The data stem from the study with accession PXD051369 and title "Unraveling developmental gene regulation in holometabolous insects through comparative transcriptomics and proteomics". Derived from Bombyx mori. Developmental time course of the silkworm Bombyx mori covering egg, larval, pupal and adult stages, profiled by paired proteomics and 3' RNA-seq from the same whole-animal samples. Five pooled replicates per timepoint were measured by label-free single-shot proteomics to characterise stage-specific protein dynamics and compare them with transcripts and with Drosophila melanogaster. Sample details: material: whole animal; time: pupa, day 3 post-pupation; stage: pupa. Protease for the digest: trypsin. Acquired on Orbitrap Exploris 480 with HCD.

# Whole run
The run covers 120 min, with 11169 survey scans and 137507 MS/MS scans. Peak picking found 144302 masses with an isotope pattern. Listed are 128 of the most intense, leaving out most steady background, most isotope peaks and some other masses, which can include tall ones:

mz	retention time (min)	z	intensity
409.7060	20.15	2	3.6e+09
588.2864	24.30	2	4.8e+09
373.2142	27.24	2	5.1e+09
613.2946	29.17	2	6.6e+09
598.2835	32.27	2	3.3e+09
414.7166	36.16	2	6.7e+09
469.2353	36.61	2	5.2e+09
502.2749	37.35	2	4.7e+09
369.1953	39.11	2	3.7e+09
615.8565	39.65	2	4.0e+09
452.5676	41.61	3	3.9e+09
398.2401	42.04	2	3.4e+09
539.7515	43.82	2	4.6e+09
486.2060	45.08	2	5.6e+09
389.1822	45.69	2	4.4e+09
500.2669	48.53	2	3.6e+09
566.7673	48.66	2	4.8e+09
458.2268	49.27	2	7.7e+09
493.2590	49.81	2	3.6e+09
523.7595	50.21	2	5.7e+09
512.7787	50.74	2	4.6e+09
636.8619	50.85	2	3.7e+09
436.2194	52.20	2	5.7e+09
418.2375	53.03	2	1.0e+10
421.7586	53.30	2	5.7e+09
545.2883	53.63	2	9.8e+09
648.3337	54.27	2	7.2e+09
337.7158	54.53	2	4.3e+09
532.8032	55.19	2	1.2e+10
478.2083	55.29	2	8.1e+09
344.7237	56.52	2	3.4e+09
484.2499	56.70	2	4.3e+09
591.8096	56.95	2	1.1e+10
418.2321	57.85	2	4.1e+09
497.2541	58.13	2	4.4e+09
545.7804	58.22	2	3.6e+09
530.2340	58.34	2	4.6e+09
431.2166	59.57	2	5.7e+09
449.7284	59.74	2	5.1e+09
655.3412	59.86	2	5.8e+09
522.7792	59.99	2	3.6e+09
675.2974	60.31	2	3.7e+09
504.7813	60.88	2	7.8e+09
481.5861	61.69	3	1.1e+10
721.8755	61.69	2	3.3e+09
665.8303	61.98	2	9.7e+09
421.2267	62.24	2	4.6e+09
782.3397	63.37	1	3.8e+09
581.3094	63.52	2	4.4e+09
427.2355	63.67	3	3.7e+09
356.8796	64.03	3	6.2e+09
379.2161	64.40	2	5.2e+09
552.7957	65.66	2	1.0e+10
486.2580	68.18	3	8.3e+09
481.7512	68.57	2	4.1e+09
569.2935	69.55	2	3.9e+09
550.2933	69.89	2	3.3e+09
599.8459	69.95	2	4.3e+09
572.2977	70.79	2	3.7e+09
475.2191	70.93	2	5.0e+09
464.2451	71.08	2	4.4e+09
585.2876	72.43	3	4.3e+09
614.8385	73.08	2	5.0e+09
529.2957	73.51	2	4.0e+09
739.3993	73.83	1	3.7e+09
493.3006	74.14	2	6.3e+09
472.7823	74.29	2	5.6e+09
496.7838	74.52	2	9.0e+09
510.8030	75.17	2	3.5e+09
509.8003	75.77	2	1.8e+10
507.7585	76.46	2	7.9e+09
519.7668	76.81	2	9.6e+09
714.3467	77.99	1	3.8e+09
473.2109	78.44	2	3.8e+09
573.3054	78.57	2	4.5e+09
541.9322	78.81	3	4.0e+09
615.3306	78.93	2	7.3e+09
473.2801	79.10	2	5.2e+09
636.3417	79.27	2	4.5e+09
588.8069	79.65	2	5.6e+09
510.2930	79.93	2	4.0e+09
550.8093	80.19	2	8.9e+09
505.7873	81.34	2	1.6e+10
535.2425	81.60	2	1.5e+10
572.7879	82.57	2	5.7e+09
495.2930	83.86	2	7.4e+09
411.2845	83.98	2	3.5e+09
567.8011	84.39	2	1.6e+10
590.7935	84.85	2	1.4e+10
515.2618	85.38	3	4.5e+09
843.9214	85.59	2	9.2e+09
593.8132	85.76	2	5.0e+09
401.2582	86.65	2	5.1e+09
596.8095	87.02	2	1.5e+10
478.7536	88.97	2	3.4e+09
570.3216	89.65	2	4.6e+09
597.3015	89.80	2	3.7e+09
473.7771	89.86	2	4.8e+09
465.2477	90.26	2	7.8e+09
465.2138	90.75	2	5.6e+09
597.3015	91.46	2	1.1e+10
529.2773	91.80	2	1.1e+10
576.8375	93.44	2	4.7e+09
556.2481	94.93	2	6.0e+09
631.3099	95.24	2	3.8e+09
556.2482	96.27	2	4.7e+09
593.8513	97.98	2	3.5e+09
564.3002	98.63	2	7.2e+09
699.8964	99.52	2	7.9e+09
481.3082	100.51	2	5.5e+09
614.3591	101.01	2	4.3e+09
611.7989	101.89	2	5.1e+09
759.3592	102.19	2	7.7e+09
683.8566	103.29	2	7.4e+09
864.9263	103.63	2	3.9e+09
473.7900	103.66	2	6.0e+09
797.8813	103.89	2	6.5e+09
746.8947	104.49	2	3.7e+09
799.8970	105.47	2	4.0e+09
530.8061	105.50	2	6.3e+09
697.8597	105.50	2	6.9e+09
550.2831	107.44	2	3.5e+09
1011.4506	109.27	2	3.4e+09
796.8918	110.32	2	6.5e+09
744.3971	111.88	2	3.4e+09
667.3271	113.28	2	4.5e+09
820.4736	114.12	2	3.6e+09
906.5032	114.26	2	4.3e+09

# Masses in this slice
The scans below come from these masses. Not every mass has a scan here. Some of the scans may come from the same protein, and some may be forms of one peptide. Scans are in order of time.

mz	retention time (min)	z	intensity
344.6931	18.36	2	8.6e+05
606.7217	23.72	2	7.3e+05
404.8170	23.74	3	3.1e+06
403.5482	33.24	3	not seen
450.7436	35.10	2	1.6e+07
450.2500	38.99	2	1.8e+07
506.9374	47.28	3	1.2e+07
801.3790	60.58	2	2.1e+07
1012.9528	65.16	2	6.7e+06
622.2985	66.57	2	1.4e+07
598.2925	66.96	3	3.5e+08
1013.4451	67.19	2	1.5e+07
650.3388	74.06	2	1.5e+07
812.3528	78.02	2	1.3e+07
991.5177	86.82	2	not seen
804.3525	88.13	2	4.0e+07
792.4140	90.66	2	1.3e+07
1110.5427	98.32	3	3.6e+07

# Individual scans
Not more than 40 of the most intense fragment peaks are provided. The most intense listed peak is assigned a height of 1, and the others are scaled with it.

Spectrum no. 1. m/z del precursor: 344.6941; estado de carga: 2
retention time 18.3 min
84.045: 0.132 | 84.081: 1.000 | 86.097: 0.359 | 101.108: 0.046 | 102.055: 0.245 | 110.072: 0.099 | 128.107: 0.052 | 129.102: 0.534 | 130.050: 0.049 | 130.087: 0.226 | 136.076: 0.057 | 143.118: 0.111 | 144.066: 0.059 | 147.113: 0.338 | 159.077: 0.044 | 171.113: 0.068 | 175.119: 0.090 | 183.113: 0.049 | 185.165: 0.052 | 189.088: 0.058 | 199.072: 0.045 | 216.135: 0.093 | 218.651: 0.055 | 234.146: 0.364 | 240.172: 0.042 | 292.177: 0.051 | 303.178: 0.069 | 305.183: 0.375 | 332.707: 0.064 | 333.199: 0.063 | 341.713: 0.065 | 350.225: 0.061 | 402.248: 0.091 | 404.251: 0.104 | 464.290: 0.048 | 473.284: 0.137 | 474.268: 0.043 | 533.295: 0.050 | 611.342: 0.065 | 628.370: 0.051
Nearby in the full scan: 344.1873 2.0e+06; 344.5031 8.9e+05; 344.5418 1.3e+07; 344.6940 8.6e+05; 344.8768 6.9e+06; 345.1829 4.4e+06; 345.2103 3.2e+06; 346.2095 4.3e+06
Matches: unidentified

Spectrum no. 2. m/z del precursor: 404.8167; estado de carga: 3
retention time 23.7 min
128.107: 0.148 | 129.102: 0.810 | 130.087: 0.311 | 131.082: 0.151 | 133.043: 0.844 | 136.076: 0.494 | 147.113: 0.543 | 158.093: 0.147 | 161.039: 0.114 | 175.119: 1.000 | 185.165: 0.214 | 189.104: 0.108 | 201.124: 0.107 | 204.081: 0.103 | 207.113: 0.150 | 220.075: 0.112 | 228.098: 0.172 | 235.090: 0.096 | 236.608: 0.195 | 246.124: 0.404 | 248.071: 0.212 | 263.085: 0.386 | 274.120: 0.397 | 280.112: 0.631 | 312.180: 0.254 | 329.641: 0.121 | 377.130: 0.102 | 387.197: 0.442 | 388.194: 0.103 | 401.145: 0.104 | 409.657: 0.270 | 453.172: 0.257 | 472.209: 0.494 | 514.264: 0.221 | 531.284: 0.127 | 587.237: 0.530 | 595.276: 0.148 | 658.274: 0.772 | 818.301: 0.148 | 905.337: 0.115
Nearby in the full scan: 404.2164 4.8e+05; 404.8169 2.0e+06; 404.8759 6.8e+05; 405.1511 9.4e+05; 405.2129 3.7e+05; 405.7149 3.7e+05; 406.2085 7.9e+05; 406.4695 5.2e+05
Matches:
#1 C(cam)FSC(cam)ADC(cam)HR: high, 99%
Protein: Muscle LIM protein (692826, Q2F677)
Fragment ions: y1 175.119 | a1 133.043 | y5 658.274 | a2 280.112 | y4 587.237 | y3 472.209 | y6^2 409.657 | y7^2 453.172 | y2 312.180 | internal SC(cam) 248.071 | y3^2 236.608 | y3-NH3^2 228.098 | y6 818.301 | y1-NH3 158.093 | y5^2 329.641 | y7 905.337 | internal SC(cam)-CO 220.075 | y6-NH3^2 401.145 | b3-H2O 377.130

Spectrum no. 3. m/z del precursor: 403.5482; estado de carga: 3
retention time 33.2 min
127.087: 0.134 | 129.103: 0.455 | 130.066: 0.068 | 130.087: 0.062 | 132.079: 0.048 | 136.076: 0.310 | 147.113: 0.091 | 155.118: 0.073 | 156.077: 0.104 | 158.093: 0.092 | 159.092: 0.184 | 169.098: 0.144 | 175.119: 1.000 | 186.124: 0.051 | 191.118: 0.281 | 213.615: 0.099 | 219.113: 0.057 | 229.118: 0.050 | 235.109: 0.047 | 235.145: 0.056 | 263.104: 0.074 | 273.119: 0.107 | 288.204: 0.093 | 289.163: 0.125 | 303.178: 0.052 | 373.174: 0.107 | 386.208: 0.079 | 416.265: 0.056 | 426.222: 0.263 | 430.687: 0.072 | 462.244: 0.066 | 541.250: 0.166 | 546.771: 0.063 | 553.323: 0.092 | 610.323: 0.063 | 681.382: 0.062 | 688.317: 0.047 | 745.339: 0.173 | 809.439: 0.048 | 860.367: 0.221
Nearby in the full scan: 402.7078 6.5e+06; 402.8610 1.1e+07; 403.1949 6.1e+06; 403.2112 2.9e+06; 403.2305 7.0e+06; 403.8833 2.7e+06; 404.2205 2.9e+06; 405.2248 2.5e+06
Matches:
#1 VWNQQHLQR: high, 99%
Protein: Vacuolar protein sorting-associated protein 45 (A0A8R2R323)
Fragment ions: y1 175.119 | imm W 159.092 | y4 553.323 | y1-NH3 158.093 | y7^2 462.244 | y8-NH3^2 546.771 | y5 681.382 | y3 416.265 | y2 303.178 | y6 809.439
Further peaks fit a co-eluting peptide: KAFDGFDHNR [z=3] - y2 289.163 | y3 426.222 | y4 541.250 | y5 688.317 | y6 745.339 | y7 860.367

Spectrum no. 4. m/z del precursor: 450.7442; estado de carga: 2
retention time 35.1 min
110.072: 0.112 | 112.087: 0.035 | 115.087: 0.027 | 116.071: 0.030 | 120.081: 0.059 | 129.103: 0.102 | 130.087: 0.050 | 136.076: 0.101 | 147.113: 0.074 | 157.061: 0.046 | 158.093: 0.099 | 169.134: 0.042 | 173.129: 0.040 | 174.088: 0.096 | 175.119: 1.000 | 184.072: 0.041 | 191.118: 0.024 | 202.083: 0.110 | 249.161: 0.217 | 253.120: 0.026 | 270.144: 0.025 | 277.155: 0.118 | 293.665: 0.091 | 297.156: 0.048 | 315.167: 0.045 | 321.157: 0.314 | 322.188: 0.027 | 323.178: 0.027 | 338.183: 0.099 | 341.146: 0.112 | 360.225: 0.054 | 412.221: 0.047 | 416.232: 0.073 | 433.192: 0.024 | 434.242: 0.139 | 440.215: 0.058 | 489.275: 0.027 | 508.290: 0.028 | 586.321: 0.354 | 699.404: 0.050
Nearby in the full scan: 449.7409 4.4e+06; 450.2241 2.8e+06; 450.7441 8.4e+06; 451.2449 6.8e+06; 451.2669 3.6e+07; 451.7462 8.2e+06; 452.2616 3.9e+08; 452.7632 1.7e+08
Matches:
#1 NSLPENVK: fairly high, 85%
#2 SNLPDNLK: very low, 10%
Protein: Eukaryotic translation initiation factor 6 (733105, Q1HQ59)
Fragment ions (first sequence): y5 586.321 | internal PEN 341.146 | b2 202.083 | y1-H2O 129.103 | a2 174.088 | y5^2 293.665 | y1 147.113 | internal PENV 440.215 | y3 360.225 | y1-NH3 130.087 | y6 699.404 | b3-H2O 297.156 | b4 412.221 | b3 315.167 | b2-H2O 184.072

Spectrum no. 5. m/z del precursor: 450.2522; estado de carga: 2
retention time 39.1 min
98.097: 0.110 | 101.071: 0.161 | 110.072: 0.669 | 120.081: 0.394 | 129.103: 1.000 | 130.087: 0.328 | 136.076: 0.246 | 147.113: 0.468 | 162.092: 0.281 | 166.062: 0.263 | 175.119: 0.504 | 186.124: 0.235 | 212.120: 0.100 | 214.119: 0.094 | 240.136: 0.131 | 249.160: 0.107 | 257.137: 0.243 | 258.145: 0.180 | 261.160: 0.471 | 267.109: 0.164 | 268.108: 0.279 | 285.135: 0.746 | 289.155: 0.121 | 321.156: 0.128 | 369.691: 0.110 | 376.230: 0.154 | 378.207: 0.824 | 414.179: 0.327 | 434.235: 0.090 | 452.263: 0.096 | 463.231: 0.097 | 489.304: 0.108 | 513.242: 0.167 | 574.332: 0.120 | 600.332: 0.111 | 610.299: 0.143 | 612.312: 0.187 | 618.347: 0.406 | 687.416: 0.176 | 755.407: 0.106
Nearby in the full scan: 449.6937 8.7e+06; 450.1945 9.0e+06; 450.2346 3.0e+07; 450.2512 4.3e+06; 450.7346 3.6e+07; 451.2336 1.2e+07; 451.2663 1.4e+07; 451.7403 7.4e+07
Matches: not identified

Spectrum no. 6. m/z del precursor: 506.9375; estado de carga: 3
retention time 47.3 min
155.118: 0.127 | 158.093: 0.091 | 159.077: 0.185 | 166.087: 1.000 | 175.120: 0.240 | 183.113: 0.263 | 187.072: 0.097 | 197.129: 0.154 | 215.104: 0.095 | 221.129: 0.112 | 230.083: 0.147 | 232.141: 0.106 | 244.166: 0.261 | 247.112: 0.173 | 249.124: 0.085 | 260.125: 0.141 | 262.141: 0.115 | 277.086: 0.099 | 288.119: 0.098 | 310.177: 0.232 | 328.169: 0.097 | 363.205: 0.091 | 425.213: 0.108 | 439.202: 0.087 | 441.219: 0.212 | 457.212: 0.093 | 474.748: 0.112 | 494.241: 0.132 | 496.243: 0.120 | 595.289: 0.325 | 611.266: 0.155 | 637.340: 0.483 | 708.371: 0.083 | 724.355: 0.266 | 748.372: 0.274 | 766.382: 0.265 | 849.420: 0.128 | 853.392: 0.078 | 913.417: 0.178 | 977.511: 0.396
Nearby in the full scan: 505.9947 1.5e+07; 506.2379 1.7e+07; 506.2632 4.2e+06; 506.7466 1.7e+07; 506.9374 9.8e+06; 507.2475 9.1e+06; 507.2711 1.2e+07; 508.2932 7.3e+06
Matches:
#1 LNDAKPTAITSTMR: fairly high, 90%
Protein: Eukaryotic translation initiation factor 6 (733105, Q1HQ59)
Fragment ions: y12-H2O^2 637.340 | y9 977.511 | y5 595.289 | y1 175.120 | y4 494.241 | y1-NH3 158.093 | y6 708.371

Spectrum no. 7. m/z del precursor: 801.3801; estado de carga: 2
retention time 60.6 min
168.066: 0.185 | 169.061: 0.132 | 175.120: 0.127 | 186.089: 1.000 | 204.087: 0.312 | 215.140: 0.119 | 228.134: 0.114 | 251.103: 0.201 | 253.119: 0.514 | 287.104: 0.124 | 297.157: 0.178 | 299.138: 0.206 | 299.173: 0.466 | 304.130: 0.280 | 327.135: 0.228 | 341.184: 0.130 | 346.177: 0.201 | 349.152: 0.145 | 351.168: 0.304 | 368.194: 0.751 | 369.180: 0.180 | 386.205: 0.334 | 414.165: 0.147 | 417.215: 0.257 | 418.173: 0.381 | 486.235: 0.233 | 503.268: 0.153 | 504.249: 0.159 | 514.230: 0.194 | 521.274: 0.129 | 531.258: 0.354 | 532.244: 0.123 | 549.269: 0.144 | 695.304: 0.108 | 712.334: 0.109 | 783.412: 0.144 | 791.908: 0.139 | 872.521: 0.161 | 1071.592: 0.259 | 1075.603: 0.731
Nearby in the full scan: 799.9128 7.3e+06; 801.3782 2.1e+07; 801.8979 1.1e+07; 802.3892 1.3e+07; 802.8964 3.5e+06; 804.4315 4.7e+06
Matches: unassigned

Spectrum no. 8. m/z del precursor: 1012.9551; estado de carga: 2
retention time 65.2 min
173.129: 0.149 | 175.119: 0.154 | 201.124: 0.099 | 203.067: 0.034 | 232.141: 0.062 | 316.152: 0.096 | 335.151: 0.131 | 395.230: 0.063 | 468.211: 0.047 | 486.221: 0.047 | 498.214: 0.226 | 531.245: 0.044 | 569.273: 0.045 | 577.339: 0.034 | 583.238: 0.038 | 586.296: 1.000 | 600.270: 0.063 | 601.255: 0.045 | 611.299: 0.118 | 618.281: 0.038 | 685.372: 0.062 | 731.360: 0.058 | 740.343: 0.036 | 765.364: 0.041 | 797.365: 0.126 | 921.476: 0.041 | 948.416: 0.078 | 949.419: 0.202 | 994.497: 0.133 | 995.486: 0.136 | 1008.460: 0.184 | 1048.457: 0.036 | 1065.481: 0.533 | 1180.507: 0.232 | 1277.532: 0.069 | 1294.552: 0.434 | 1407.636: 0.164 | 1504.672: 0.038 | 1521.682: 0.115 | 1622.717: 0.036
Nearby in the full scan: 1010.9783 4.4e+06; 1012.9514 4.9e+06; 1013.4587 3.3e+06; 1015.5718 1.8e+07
Matches:
#1 SLDSTNLNDGPNGEIYC(cam)R: high, 99%
Protein: Muscle LIM protein (692826, Q2F677)
Fragment ions: y9 1065.481 | y11 1294.552 | y10 1180.507 | y3 498.214 | y8 1008.460 | y12 1407.636 | y1 175.119 | a2 173.129 | y2 335.151 | y6 797.365 | y4 611.299 | y13 1521.682 | b2 201.124 | b3 316.152 | y11-NH3 1277.532 | b6-H2O 600.270 | b7 731.360 | b5-H2O 486.221 | b6 618.281 | y14 1622.717 | y9-NH3 1048.457 | y5 740.343 | internal DS 203.067

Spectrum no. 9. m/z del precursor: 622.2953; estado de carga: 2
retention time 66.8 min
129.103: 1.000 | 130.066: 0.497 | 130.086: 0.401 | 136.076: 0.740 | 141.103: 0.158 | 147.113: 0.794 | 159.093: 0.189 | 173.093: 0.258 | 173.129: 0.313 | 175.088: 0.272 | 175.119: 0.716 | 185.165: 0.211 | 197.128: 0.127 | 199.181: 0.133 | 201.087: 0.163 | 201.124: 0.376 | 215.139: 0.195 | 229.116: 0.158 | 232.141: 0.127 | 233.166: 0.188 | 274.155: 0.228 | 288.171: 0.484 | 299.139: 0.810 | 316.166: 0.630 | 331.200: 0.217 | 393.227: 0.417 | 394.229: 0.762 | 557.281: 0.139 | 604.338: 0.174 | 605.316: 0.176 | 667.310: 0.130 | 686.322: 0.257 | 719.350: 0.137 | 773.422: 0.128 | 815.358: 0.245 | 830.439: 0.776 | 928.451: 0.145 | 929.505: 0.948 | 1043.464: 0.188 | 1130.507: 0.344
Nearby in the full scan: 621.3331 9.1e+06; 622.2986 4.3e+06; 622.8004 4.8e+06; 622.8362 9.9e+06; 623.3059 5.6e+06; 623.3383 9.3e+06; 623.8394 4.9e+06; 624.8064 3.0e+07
Matches:
#1 ISDLEYDNFK: high, 99%
Protein: Small ribosomal subunit protein uS9m (101745649, A0A8R1WJH6)
Fragment ions: y1-H2O 129.103 | y1 147.113 | imm Y 136.076 | y1-NH3 130.086 | b2 201.124 | y9 1130.507 | a2 173.129 | y5 686.322 | y6 815.358 | y8 1043.464 | y7 928.451

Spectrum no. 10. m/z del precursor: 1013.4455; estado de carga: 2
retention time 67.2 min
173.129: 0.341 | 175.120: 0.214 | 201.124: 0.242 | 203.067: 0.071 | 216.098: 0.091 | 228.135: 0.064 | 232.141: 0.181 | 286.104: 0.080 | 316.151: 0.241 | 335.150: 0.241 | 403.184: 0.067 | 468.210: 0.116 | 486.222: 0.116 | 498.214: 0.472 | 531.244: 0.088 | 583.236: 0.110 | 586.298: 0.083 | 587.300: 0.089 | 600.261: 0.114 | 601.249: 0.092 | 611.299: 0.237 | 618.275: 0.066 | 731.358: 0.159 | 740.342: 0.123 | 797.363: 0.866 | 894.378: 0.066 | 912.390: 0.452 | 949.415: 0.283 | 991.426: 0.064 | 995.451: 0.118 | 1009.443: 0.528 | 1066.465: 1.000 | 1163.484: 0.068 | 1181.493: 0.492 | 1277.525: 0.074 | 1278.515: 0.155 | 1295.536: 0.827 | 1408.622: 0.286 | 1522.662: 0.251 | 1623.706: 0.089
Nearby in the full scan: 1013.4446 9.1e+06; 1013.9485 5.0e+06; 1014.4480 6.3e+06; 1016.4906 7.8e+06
Against scan 8, this peptide measures about 0.98 Da heavier. Shared peaks include that scan's b6, b7, y1, y2, y3, y4, y5 and y6. Moved by the same mass: that scan's y8 to 1009.443, y9 to 1066.465, y10 to 1181.493, y11 to 1295.536, y12 to 1408.622.
Matches:
#1 SLDSTNLNDGPN(deam)GEIYC(cam)R: high, 98%
Protein: Muscle LIM protein (692826, Q2F677)
Fragment ions: y9 1066.465 | y6 797.363 | y11 1295.536 | y8 1009.443 | y10 1181.493 | y3 498.214 | y7 912.390 | a2 173.129 | y12 1408.622 | y13 1522.662 | b2 201.124 | b3 316.151 | y2 335.150 | y4 611.299 | y1 175.120 | b7 731.358 | y11-NH3 1278.515 | y5 740.342 | b5-H2O 486.222 | b6-H2O 600.261 | b6-NH3 601.249 | internal TN 216.098 | y14 1623.706 | y11-H2O 1277.525 | internal DS 203.067 | y10-H2O 1163.484 | b4 403.184 | b6 618.275 | y7-H2O 894.378 | y8-H2O 991.426 | internal NL 228.135

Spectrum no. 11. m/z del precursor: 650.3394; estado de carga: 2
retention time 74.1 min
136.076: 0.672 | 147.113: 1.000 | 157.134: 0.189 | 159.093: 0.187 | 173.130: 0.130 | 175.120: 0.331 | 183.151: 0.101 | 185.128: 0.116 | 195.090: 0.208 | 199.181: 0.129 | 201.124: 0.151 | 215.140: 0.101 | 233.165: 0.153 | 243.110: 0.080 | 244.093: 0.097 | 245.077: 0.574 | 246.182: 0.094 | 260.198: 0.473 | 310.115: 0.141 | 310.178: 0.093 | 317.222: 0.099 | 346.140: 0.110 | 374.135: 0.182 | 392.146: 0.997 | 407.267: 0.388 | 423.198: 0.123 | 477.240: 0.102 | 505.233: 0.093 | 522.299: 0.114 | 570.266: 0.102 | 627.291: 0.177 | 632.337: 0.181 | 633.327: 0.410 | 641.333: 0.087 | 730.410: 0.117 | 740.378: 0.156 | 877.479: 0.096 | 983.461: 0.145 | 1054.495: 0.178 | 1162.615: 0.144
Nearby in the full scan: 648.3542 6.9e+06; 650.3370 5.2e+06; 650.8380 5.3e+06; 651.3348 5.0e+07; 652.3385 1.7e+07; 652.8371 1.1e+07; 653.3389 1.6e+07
Matches:
#1 HGDLFGLQDAVK: high, 99%
Protein: Vacuolar protein sorting-associated protein 45 (A0A8R2R323)
Fragment ions: y1 147.113 | b2 195.090 | b10 1054.495 | b6 627.291 | b7 740.378 | b9 983.461 | y11 1162.615 | b3 310.115 | b4 423.198 | y7 730.410 | b5 570.266 | y3 317.222 | y8 877.479 | y2 246.182 | p-H2O^2 641.333

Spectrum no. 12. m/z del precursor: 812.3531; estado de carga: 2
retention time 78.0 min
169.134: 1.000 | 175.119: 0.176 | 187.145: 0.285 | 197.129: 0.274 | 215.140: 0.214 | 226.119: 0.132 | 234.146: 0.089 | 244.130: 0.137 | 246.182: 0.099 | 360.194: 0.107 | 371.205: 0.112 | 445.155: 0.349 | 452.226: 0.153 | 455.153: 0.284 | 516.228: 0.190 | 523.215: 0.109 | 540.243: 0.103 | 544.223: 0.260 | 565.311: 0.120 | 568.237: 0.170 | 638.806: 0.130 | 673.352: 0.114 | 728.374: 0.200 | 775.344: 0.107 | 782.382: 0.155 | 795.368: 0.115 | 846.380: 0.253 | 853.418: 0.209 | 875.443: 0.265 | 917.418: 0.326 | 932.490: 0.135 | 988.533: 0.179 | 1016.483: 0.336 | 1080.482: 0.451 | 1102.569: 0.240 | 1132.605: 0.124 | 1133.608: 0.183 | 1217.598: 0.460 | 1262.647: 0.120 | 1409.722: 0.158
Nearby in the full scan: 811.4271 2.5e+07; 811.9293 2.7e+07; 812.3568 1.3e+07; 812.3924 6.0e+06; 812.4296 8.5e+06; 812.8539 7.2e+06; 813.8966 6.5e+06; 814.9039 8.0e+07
Matches:
#1 C(pyrocam)GFPVYAAEQM(ox)HSK: medium, 70%
#2 anything else: very low, 30%
Protein: Muscle LIM protein (692826, Q2F677), if the peptide is right
Fragment ions: y9 1080.482 | b4 445.155 | y9-CH4SO 1016.483 | y8 917.418 | b5 544.223 | y7 846.380 | y8-CH4SO 853.418 | a5 516.228 | y7-CH4SO 782.382 | y11^2 638.806 | y3 371.205 | internal PVY 360.194 | y6 775.344 | y2 234.146

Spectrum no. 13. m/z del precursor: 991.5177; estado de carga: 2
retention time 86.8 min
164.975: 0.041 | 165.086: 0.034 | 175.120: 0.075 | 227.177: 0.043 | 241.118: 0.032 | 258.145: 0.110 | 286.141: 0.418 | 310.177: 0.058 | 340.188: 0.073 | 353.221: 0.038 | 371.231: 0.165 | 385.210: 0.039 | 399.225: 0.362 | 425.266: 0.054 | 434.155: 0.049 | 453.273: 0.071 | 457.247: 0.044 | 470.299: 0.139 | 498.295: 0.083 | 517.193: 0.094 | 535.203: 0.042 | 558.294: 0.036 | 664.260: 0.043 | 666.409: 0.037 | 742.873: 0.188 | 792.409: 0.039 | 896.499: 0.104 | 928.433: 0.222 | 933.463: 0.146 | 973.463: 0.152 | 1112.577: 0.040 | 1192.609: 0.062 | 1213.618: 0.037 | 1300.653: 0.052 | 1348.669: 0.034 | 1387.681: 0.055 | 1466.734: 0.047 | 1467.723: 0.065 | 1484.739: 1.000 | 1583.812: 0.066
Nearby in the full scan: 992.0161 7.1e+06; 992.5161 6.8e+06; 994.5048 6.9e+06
Matches:
#1 N(deam)GLLVPSSTTDTELQHIR: fairly high, 95%
Protein: Eukaryotic translation initiation factor 6 (733105, Q1HQ59)
Fragment ions: y13 1484.739 | b3 286.141 | b4 399.225 | y13^2 742.873 | a4 371.231 | a5 470.299 | a3 258.145 | y7 896.499 | b5 498.295 | y1 175.120 | y14 1583.812 | y13-NH3 1467.723 | y12 1387.681 | y3 425.266 | y11 1300.653 | y13-H2O 1466.734 | internal LL 227.177 | y9 1112.577 | y14^2 792.409 | y10 1213.618 | y5 666.409

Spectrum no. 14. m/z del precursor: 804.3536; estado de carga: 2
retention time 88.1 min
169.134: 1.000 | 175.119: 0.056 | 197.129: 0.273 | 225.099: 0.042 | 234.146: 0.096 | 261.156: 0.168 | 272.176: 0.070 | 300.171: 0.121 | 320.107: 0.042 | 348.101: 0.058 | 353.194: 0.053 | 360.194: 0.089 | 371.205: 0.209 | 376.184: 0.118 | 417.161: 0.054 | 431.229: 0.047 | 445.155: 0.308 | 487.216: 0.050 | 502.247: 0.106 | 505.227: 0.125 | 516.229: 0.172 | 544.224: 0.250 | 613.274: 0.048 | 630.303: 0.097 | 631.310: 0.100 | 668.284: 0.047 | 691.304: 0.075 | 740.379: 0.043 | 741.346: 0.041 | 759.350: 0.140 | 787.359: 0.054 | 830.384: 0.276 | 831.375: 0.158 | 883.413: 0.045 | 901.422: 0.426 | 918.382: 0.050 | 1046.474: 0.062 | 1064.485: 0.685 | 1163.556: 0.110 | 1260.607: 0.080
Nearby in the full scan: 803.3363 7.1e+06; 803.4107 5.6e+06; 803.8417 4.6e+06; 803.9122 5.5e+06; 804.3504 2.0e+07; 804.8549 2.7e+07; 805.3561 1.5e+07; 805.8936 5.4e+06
Matches:
#1 C(pyrocam)GFPVYAAEQMHSK: medium, 70%
#2 anything else: very low, 30%
Protein: Muscle LIM protein (692826, Q2F677), if the peptide is right
Fragment ions: internal PV-CO 169.134 | y9 1064.485 | y8 901.422 | b4 445.155 | y7 830.384 | internal PV 197.129 | b5 544.224 | y3 371.205 | a5 516.229 | y6 759.350 | y10 1163.556 | y4 502.247 | internal PVYAAE 631.310 | y5 630.303 | y2 234.146 | internal PVY 360.194 | y11 1260.607 | y9-H2O 1046.474 | b3 348.101 | a4 417.161 | y3-H2O 353.194 | y5-NH3 613.274 | internal PVYA 431.229 | y8-H2O 883.413 | a3 320.107 | internal HS 225.099

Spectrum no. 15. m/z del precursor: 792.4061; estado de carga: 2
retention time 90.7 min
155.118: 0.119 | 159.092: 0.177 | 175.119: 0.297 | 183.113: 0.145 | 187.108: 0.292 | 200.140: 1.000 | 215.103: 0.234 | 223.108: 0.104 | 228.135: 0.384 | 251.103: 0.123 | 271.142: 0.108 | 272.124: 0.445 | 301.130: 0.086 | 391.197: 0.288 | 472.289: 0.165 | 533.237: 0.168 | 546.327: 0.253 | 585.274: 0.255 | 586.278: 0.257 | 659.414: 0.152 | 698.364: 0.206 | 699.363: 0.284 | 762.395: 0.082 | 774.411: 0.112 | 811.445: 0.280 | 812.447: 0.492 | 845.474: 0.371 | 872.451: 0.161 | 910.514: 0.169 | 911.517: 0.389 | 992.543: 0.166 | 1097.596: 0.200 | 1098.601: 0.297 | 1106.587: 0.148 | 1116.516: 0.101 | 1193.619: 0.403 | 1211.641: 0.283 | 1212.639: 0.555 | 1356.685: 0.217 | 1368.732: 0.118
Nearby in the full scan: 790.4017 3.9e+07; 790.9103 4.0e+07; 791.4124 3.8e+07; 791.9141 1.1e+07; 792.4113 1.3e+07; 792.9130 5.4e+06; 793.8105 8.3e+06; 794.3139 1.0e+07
Matches:
#1 NLYSNFGEIGQTIK: high, 99%
Protein: Vacuolar protein sorting-associated protein 45 (A0A8R2R323)
Fragment ions: a2 200.140 | y11 1193.619 | b2 228.135 | y8 845.474 | b3 391.197 | y5 546.327 | y12 1356.685 | y9 992.543 | y6 659.414 | y10 1106.587
Further peaks fit a co-eluting peptide: DVGVNWVILGHSER [z=2] - y1 175.119 | b2 215.103 | b3 272.124 | y5 585.274 | y6 698.364 | y7 811.445 | y8 910.514

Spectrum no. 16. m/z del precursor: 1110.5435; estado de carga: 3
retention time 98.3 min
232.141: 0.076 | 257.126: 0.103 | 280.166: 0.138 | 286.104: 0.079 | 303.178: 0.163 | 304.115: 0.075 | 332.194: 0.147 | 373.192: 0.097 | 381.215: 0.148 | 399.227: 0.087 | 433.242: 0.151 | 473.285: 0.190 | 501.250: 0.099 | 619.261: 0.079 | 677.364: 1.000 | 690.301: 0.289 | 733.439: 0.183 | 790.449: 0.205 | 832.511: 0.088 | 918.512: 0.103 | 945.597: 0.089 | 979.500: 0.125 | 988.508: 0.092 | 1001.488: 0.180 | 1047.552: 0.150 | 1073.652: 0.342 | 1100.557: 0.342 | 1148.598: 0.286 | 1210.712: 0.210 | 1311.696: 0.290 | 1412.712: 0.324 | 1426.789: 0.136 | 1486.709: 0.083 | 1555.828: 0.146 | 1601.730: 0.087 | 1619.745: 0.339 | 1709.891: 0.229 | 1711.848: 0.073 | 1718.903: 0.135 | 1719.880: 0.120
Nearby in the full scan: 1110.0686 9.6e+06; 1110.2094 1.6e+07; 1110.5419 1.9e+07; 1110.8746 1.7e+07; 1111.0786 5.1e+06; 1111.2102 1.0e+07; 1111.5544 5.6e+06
Matches:
#1 GFGYGHAPTLVSTDSEPTVTYTEQLPFTGQK with an M+1 precursor: fairly high, 90%
Protein: Muscle LIM protein (692826, Q2F677)
Fragment ions: y6 677.364 | b11 1100.557 | b16 1619.745 | y12 1412.712 | b7 690.301 | y10 1148.598 | y15 1709.891 | y7 790.449 | b10 1001.488 | y4 433.242 | y9 1047.552 | y3 332.194 | y8 918.512 | b10^2 501.250 | b16-H2O 1601.730 | internal PTVT 399.227 | internal STD-H2O 286.104 | b6 619.261 | internal STD 304.115

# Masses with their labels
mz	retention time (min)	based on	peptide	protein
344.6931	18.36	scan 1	unlabelled	-
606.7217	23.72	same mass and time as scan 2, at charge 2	C(cam)FSC(cam)ADC(cam)HR	Muscle LIM protein (Q2F677)
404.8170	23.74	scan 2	C(cam)FSC(cam)ADC(cam)HR	Muscle LIM protein (Q2F677)
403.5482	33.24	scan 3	VWNQQHLQR	Vacuolar protein sorting-associated protein 45 (A0A8R2R323)
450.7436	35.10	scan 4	NSLPENVK	Eukaryotic translation initiation factor 6 (Q1HQ59)
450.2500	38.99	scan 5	unlabelled	-
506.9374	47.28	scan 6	LNDAKPTAITSTMR	Eukaryotic translation initiation factor 6 (Q1HQ59)
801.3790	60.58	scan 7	unlabelled	-
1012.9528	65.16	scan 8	SLDSTNLNDGPNGEIYC(cam)R	Muscle LIM protein (Q2F677)
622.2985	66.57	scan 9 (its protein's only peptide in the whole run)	ISDLEYDNFK	Small ribosomal subunit protein uS9m (A0A8R1WJH6) (rests on one peptide)
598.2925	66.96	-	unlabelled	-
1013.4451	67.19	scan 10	SLDSTNLNDGPN(deam)GEIYC(cam)R	Muscle LIM protein (Q2F677)
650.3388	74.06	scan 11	HGDLFGLQDAVK	Vacuolar protein sorting-associated protein 45 (A0A8R2R323)
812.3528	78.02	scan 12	C(pyrocam)GFPVYAAEQM(ox)HSK (uncertain)	Muscle LIM protein (Q2F677), if the peptide is right
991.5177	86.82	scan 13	N(deam)GLLVPSSTTDTELQHIR	Eukaryotic translation initiation factor 6 (Q1HQ59)
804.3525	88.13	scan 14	C(pyrocam)GFPVYAAEQMHSK (uncertain)	Muscle LIM protein (Q2F677), if the peptide is right
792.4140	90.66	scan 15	NLYSNFGEIGQTIK	Vacuolar protein sorting-associated protein 45 (A0A8R2R323)
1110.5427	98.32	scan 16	GFGYGHAPTLVSTDSEPTVTYTEQLPFTGQK with an M+1 precursor	Muscle LIM protein (Q2F677)

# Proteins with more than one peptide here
- Scans 2, 8, 10 and 16: 3 peptides of Muscle LIM protein (692826, Q2F677). These scans cover residues 383-413 and 444-470 of its 494 residues. Scans 12 and 14 may belong here too.
- Scans 3, 11 and 15: 3 peptides of Vacuolar protein sorting-associated protein 45 (A0A8R2R323). These scans cover residues 150-158, 280-293 and 437-448 of its 565 residues.
- Scans 4, 6 and 13: 3 peptides of Eukaryotic translation initiation factor 6 (733105, Q1HQ59). These scans cover residues 68-93 and 224-237 of its 245 residues.